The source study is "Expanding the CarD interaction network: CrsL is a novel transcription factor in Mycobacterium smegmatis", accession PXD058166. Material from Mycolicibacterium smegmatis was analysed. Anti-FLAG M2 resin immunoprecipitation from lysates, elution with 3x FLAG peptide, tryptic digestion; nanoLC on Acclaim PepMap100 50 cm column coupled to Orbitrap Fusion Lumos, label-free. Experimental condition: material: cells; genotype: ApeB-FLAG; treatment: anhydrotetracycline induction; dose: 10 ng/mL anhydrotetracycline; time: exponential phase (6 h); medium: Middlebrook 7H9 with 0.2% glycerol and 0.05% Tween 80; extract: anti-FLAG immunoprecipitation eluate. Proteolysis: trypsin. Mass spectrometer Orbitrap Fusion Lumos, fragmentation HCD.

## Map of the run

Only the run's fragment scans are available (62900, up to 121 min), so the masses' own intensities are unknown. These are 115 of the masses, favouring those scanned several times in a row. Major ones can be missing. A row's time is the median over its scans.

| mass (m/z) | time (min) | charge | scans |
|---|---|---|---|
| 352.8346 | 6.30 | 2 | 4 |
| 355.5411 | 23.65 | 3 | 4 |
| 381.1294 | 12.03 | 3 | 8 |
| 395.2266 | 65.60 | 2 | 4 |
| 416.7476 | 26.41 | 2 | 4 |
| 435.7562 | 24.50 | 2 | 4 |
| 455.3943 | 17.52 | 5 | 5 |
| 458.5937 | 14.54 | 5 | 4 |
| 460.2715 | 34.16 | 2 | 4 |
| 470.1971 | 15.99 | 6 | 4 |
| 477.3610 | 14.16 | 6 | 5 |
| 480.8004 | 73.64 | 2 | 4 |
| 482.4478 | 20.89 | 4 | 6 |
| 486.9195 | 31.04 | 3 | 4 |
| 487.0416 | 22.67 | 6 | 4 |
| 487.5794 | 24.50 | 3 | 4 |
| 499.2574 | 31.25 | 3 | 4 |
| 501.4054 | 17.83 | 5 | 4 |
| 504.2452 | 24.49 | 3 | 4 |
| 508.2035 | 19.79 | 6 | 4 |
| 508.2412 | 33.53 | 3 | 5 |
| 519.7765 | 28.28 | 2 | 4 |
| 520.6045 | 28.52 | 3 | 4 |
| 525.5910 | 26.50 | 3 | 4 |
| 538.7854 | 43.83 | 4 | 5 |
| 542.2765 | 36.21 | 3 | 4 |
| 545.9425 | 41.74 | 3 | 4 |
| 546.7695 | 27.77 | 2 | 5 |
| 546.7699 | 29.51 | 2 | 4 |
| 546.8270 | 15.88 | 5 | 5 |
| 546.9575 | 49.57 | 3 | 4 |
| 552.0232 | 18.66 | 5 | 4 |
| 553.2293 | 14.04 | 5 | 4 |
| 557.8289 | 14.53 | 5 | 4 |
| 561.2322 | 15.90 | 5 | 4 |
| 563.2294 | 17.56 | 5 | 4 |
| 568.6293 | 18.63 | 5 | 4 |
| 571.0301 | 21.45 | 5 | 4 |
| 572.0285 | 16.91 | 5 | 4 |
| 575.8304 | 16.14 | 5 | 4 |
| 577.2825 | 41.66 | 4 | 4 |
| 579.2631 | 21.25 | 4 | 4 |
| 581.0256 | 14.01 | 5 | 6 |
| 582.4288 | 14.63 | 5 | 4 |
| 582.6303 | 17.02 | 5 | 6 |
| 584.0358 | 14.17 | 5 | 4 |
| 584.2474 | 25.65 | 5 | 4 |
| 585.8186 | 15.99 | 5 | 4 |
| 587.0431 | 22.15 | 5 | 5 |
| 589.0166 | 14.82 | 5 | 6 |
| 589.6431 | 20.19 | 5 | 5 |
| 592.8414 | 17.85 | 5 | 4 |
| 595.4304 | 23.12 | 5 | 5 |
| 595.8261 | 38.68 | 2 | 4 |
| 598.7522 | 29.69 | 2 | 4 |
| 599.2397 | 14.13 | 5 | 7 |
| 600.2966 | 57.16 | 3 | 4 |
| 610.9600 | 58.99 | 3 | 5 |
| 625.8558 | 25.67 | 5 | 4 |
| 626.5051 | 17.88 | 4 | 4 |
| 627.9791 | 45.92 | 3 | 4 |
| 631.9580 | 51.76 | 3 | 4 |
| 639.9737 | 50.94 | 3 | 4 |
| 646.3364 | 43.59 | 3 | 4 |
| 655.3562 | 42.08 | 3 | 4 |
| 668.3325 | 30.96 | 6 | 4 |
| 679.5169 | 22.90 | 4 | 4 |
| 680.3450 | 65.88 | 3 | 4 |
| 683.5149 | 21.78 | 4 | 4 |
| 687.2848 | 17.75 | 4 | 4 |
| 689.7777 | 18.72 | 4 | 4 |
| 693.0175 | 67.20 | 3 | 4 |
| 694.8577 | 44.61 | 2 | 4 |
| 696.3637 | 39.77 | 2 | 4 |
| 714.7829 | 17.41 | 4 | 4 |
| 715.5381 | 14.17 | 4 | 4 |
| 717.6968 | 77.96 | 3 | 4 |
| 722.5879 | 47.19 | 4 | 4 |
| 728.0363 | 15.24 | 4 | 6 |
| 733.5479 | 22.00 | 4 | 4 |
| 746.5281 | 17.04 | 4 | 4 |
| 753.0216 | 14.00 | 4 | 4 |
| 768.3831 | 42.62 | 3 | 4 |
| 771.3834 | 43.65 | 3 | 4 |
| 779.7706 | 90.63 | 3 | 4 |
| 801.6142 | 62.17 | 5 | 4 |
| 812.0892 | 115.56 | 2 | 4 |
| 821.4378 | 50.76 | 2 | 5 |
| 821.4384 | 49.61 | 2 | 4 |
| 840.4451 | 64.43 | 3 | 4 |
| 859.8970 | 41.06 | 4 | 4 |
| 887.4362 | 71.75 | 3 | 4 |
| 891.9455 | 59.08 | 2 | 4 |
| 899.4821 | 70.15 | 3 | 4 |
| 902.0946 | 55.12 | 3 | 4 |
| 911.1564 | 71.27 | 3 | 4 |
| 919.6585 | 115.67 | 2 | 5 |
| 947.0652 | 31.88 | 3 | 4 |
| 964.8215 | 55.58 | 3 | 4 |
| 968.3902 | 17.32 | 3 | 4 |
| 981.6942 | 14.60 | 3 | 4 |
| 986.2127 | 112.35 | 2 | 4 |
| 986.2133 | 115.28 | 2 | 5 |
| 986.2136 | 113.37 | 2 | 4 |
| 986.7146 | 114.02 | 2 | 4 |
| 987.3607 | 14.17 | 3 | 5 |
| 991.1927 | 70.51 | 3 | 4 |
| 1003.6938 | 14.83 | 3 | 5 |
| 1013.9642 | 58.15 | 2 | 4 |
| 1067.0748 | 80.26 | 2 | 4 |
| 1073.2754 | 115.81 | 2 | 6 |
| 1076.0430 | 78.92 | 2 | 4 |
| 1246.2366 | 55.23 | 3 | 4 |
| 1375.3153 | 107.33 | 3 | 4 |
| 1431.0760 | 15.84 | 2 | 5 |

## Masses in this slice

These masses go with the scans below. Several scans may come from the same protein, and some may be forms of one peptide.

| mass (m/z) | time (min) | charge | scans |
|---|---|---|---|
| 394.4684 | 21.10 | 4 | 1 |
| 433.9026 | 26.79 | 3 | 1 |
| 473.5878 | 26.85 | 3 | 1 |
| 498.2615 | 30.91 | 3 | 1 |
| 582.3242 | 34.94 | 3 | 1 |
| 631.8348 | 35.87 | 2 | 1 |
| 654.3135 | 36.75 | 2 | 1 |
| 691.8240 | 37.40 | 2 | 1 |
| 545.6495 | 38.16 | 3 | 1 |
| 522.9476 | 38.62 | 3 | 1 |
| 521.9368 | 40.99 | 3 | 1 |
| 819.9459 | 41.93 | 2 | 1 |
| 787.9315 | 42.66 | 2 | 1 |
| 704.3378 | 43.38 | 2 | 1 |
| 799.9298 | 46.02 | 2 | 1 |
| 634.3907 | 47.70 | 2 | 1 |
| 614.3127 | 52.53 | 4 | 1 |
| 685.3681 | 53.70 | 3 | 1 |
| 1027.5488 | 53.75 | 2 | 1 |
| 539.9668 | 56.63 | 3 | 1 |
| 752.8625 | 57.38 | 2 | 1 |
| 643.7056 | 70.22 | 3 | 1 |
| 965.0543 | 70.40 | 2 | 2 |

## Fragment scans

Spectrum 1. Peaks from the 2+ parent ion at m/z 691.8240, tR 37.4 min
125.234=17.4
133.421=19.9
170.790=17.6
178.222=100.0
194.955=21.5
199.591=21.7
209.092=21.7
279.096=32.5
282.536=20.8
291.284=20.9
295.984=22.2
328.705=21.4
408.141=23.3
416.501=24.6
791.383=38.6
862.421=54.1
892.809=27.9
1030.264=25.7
Candidates:
1. YDELASDVDLSR	strong, 90%
Fragment assignments: 279.096 = b2 | 408.141 = b3 | 791.383 = y7 | 862.421 = y8

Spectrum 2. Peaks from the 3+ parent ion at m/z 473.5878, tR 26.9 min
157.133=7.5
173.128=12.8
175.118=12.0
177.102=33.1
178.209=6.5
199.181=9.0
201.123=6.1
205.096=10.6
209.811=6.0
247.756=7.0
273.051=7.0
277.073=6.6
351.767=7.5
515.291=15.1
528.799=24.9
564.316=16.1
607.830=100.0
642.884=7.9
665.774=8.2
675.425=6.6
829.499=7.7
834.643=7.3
Candidates:
1. GFSANSARLPGVSR	strong, 90%
Fragment assignments: 175.118 = y1 | 177.102 = a2 | 205.096 = b2 | 515.291 = y5 | 528.799 = y10(2+) | 564.316 = y11(2+) | 607.830 = y12(2+)

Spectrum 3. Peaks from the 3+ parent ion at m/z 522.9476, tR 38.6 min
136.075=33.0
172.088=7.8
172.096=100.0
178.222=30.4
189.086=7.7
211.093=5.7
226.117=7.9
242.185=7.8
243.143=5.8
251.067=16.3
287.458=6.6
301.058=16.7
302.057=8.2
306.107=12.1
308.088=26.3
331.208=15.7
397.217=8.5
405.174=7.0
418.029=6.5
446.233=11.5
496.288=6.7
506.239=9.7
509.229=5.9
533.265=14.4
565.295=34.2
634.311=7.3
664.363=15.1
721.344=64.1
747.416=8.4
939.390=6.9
Candidates:
1. LKPFNFVSTSDVGR	very strong, 99%
Fragment assignments: 242.185 = b2 | 331.208 = y3 | 446.233 = y4 | 506.239 = int PFNF | 533.265 = y5 | 634.311 = y6 | 721.344 = y7 | 747.416 = b6

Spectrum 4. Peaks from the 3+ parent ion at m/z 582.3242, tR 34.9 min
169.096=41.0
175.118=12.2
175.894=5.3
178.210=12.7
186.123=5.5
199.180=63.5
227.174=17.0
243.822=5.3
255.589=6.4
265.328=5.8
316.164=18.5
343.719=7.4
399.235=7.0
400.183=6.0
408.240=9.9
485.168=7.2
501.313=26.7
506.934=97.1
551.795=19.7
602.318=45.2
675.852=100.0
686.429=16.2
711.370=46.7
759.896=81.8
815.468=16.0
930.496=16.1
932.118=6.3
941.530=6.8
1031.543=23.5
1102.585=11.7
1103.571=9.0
Candidates:
1. IIPAFTATDEGKGVAVR	very strong, 99%
Fragment assignments: 169.096 = int PA | 175.118 = y1 | 186.123 = int GK | 199.180 = a2 | 227.174 = b2 | 316.164 = int PAF | 343.719 = y7(2+) | 399.235 = y8-H2O(2+) | 408.240 = y8(2+) | 501.313 = y5 | 506.934 = y15(3+) | 551.795 = y11(2+) | 602.318 = y12(2+) | 675.852 = y13(2+) | 686.429 = y7 | 711.370 = y14(2+) | 759.896 = y15(2+) | 815.468 = b8 | 930.496 = b9 | 1031.543 = y10 | 1102.585 = y11

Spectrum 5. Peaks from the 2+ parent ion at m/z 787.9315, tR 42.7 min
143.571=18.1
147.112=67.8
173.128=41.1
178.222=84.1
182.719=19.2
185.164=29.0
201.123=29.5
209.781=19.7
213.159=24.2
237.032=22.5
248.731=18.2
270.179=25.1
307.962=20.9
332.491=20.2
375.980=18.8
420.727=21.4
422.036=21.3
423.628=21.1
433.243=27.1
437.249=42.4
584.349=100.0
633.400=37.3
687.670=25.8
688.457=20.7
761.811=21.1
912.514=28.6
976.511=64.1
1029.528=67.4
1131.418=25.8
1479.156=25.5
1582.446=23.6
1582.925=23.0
Candidates:
1. LVGYITGTADPAQLR	strong, 85%
Fragment assignments: 185.164 = a2 | 213.159 = b2 | 270.179 = b3 | 433.243 = b4 | 584.349 = y5 | 1029.528 = y10

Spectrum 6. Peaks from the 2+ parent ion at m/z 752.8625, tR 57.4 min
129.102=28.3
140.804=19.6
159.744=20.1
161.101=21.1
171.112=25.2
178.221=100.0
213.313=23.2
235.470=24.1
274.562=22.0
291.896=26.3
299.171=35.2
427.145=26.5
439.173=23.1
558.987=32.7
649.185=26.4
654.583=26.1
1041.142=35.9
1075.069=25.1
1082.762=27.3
Candidates: none found

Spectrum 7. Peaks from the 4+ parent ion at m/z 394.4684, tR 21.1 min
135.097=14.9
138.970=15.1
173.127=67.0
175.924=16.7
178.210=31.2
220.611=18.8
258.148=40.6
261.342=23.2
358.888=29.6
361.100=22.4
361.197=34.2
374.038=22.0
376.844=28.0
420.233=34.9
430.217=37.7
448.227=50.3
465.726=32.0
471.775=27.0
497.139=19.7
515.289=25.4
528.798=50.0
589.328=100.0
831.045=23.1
Relative to scan 2, the neutral mass is about 156.10 Da heavier. Shared peaks include that scan's y5 and y10(2+). Shifted by that mass: scan 2's b2 to 361.197 (b3 here).
Candidates:
1. RGFSANSARLPGVSR	strong, 90%
Fragment assignments: 258.148 = y5(2+) | 361.197 = b3 | 420.233 = a4 | 430.217 = b4-H2O | 448.227 = b4 | 465.726 = b9-NH3(2+) | 471.775 = y9(2+) | 515.289 = y5 | 528.798 = y10(2+)

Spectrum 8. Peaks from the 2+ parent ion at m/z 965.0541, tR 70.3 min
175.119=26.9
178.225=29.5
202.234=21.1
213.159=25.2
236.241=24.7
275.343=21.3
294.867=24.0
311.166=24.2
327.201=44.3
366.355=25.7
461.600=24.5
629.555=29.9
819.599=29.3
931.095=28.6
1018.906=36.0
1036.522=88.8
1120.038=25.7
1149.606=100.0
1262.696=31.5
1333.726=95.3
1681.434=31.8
Candidates:
1. VLGGLGVAIISTSSGLLTDR	strong, 90%
Fragment assignments: 175.119 = y1 | 213.159 = b2 | 327.201 = b4 | 1036.522 = y10 | 1149.606 = y11 | 1262.696 = y12 | 1333.726 = y13

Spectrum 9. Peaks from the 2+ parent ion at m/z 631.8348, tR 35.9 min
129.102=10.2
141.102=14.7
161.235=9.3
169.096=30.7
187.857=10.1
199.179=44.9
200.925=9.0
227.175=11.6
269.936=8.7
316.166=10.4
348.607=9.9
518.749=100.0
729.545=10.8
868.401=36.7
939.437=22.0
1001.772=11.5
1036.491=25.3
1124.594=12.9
Candidates:
1. IIPAFTATDEGK	strong, 90%
Fragment assignments: 129.102 = y1-H2O | 141.102 = int PA-CO | 169.096 = int PA | 199.179 = a2 | 227.175 = b2 | 316.166 = int PAF | 518.749 = y10(2+) | 868.401 = y8 | 939.437 = y9 | 1036.491 = y10

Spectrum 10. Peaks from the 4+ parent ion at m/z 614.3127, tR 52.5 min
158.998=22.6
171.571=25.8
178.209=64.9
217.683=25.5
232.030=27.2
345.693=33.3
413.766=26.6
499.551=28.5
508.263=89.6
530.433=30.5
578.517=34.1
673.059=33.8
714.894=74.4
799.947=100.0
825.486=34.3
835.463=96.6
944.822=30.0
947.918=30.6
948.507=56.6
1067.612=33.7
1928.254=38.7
Candidates:
1. SNGGQDPEAGIDFVNKLVTEHVK	strong, 90%
Fragment assignments: 714.894 = y12(2+) | 799.947 = y14(2+) | 825.486 = y7 | 835.463 = y15(2+) | 948.507 = y17(2+) | 1067.612 = y9

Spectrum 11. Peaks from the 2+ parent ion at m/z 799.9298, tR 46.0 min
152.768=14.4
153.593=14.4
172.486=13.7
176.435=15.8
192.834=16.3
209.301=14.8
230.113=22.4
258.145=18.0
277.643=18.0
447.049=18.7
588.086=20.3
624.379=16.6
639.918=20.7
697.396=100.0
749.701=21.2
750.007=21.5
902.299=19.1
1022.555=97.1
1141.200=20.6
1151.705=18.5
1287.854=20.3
Candidates:
1. TGAAYLPIDPSVPAAR	weak, 60%
Fragment assignments: 230.113 = b3 | 697.396 = y7 | 1022.555 = y10

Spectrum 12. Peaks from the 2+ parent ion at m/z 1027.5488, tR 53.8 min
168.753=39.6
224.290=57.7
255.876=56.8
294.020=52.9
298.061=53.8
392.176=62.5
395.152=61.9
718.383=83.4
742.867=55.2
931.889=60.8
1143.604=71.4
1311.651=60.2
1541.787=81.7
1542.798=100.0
Candidates:
1. AVLTQPVDSPQSIPEVFAR	weak, 60%
Fragment assignments: 718.383 = y6 | 1143.604 = y10 | 1541.787 = y14 | 1542.798 = y14+i

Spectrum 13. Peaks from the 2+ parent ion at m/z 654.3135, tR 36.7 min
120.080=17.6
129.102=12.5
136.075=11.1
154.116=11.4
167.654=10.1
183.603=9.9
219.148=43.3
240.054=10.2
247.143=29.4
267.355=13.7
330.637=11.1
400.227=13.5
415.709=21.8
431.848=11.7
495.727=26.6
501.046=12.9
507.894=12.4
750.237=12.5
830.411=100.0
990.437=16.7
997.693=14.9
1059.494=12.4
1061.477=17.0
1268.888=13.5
Candidates:
1. FVAC(+57.02)PFGEPGAR	strong, 90%
Fragment assignments: 120.080 = imm(F) | 219.148 = a2 | 247.143 = b2 | 400.227 = y4 | 415.709 = y8(2+) | 495.727 = y9(2+) | 830.411 = y8 | 990.437 = y9 | 1061.477 = y10

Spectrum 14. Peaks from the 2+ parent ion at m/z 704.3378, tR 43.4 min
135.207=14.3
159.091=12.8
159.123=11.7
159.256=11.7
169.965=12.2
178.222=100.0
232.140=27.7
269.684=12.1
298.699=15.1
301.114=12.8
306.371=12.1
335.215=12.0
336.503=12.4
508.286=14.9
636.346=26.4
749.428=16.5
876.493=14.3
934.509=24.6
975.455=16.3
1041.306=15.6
Candidates:
1. WGDDGQLQYLGR	strong, 90%
Fragment assignments: 159.091 = imm(W) | 232.140 = y2 | 301.114 = int DGQ | 508.286 = y4 | 636.346 = y5 | 749.428 = y6 | 934.509 = y8

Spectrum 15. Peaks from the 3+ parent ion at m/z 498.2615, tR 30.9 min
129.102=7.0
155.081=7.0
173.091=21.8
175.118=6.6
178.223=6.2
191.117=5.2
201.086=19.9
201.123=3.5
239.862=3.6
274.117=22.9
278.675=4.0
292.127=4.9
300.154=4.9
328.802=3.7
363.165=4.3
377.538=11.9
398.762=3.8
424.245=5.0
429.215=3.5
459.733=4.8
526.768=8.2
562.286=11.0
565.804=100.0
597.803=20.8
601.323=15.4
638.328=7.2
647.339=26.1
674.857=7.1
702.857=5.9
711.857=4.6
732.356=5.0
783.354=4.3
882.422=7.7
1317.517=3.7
Candidates:
1. GSFAPADRFQAAVR	strong, 90%
Fragment assignments: 175.118 = y1 | 274.117 = b3-H2O | 292.127 = b3 | 363.165 = b4 | 424.245 = y7(2+) | 565.804 = y10(2+) | 601.323 = y11(2+) | 674.857 = y12(2+)

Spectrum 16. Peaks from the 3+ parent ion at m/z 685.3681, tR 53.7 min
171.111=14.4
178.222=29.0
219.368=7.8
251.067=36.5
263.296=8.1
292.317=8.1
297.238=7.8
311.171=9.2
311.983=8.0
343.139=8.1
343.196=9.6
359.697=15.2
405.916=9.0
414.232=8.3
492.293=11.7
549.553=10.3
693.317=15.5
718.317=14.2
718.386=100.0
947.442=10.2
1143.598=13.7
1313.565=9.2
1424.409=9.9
Candidates:
1. AVLTQPVDSPQSIPEVFAR	strong, 90%
Fragment assignments: 171.111 = b2 | 311.171 = y5(2+) | 343.196 = int LTQ | 359.697 = y6(2+) | 492.293 = y4 | 718.386 = y6 | 1143.598 = y10

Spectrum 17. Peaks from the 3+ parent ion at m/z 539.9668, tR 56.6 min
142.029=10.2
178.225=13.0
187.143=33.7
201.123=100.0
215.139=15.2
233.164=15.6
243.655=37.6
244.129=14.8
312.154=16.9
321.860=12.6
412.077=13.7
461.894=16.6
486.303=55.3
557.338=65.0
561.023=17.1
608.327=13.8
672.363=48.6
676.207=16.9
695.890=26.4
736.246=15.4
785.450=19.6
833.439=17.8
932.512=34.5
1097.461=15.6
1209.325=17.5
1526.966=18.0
Candidates:
1. DLTLDKFIDAPTLR	strong, 90%
Fragment assignments: 187.143 = int LT-CO | 201.123 = a2 | 215.139 = int LT | 243.655 = y4(2+) | 244.129 = int DK | 312.154 = b3-H2O | 486.303 = y4 | 557.338 = y5 | 672.363 = y6 | 785.450 = y7 | 833.439 = b7 | 932.512 = y8

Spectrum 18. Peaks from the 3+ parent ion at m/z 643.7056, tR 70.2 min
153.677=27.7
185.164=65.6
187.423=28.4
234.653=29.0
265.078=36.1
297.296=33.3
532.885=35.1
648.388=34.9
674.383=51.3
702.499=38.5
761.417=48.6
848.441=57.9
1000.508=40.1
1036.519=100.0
Candidates:
1. VLGGLGVAIISTSSGLLTDR	weak, 60%
Fragment assignments: 185.164 = a2 | 674.383 = y6 | 761.417 = y7 | 848.441 = y8 | 1036.519 = y10

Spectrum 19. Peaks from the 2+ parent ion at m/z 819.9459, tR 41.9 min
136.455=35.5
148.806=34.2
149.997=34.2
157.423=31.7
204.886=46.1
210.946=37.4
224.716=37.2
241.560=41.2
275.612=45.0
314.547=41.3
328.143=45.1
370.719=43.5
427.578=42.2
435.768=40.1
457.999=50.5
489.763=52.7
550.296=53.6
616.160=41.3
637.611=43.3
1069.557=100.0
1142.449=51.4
Candidates: no reliable match

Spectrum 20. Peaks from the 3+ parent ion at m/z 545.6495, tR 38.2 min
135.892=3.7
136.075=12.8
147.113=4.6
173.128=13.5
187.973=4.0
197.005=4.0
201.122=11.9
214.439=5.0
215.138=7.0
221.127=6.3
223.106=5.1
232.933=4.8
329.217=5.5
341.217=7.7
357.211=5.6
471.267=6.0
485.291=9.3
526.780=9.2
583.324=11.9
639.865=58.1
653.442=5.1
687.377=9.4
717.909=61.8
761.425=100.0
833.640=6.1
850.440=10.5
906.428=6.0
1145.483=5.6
Candidates:
1. ISGVLINLQPDRGPR	strong, 90%
Fragment assignments: 173.128 = a2 | 201.122 = b2 | 329.217 = a4 | 341.217 = int LIN | 357.211 = b4 | 485.291 = y4 | 526.780 = y9(2+) | 583.324 = y10(2+) | 639.865 = y11(2+) | 717.909 = y13(2+) | 761.425 = y14(2+)

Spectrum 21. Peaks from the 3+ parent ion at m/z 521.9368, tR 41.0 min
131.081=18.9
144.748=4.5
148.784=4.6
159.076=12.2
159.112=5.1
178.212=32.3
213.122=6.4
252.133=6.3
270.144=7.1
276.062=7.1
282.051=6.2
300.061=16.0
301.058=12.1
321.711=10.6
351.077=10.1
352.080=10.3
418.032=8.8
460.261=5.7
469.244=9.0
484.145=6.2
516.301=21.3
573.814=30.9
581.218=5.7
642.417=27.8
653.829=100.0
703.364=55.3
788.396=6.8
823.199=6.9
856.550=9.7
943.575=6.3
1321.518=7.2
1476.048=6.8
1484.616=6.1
Candidates:
1. SAVC(+57.02)DLLERPTFR	strong, 90%
Fragment assignments: 131.081 = a2 | 159.076 = b2 | 252.133 = y4-NH3(2+) | 276.062 = int C(+57.02)D | 469.244 = y11(3+) | 516.301 = y8(2+) | 573.814 = y9(2+) | 653.829 = y10(2+) | 703.364 = y11(2+) | 788.396 = y6-NH3

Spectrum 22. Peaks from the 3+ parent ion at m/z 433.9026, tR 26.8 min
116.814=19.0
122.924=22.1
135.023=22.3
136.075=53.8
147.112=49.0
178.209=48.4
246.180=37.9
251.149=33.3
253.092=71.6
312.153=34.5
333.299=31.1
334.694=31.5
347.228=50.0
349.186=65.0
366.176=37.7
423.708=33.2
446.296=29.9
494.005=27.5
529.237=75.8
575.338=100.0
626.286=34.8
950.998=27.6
Candidates:
1. YLHDPVEVTVK	very strong, 99%
Fragment assignments: 136.075 = imm(Y) | 147.112 = y1 | 246.180 = y2 | 251.149 = int LH | 253.092 = int HD | 312.153 = int DPV | 347.228 = y3 | 366.176 = int LHD | 446.296 = y4 | 529.237 = b4 | 575.338 = y5 | 626.286 = b5

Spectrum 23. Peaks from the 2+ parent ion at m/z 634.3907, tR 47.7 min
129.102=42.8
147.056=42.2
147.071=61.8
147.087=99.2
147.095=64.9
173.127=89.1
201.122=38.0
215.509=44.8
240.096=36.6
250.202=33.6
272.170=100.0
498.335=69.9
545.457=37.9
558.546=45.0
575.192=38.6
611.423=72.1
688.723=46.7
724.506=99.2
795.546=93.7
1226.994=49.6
Candidates:
1. ISSGQALILIPR	very strong, 99%
Fragment assignments: 173.127 = a2 | 201.122 = b2 | 272.170 = y2 | 498.335 = y4 | 611.423 = y5 | 724.506 = y6 | 795.546 = y7

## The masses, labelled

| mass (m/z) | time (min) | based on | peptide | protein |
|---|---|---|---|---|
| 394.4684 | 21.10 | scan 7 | RGFSANSARLPGVSR | KRT6A of Homo sapiens (or a close relative), a contaminant |
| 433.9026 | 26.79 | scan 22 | YLHDPVEVTVK | deaD |
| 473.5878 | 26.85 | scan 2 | GFSANSARLPGVSR | KRT6A of Homo sapiens (or a close relative), a contaminant |
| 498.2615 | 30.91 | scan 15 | GSFAPADRFQAAVR | mps2 |
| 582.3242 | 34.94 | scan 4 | IIPAFTATDEGKGVAVR | Sulfate-binding protein (A0R0W7) |
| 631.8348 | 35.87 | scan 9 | IIPAFTATDEGK | Sulfate-binding protein (A0R0W7) |
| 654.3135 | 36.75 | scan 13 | FVAC(+57.02)PFGEPGAR | mps2 |
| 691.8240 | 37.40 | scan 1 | YDELASDVDLSR | mps2 |
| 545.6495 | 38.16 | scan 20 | ISGVLINLQPDRGPR | deaD |
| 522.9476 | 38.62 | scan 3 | LKPFNFVSTSDVGR | mps2 |
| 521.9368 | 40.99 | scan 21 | SAVC(+57.02)DLLERPTFR | mps2 |
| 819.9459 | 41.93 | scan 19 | unknown | - |
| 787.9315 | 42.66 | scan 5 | LVGYITGTADPAQLR | mps2 |
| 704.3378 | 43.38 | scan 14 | WGDDGQLQYLGR | mps2 |
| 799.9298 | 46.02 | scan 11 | TGAAYLPIDPSVPAAR (uncertain) | mps2, if the peptide is right |
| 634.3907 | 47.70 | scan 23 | ISSGQALILIPR | RemO protein (A0R226) |
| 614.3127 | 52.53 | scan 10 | SNGGQDPEAGIDFVNKLVTEHVK | Sulfate-binding protein (A0R0W7) |
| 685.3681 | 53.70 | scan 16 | AVLTQPVDSPQSIPEVFAR | mps2 |
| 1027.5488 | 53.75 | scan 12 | AVLTQPVDSPQSIPEVFAR (uncertain) | mps2, if the peptide is right |
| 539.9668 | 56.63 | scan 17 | DLTLDKFIDAPTLR | mps2 |
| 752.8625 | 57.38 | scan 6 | unknown | - |
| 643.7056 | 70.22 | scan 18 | VLGGLGVAIISTSSGLLTDR (uncertain) | rpsH, if the peptide is right |
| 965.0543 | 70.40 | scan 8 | VLGGLGVAIISTSSGLLTDR | rpsH |

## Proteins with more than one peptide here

- Scans 1, 3, 5, 13, 14, 15, 16, 17 and 21: 9 peptides of Linear gramicidin synthetase subunit D (mps2, Q3L891). These scans cover residues 470-484, 885-896, 1196-1208, 1525-1543, 1888-1899, 1909-1920, 2125-2138, 2284-2297 and 2515-2528 of its 2559 residues. Scans 11 and 12 may belong here too.
- Scans 2 and 7: 2 peptides of Keratin, type II cytoskeletal 6A (KRT6A, P02538, Homo sapiens), a common contaminant. These scans cover residues 16-30 of its 564 residues.
- Scans 4, 9 and 10: 3 peptides of Sulfate-binding protein (MSMEG_4533, A0R0W7). These scans cover residues 66-82 and 187-209 of its 349 residues.
- Scans 20 and 22: 2 peptides of ATP-dependent RNA helicase DeaD (deaD, A0R2A4). These scans cover residues 216-226 and 549-563 of its 581 residues.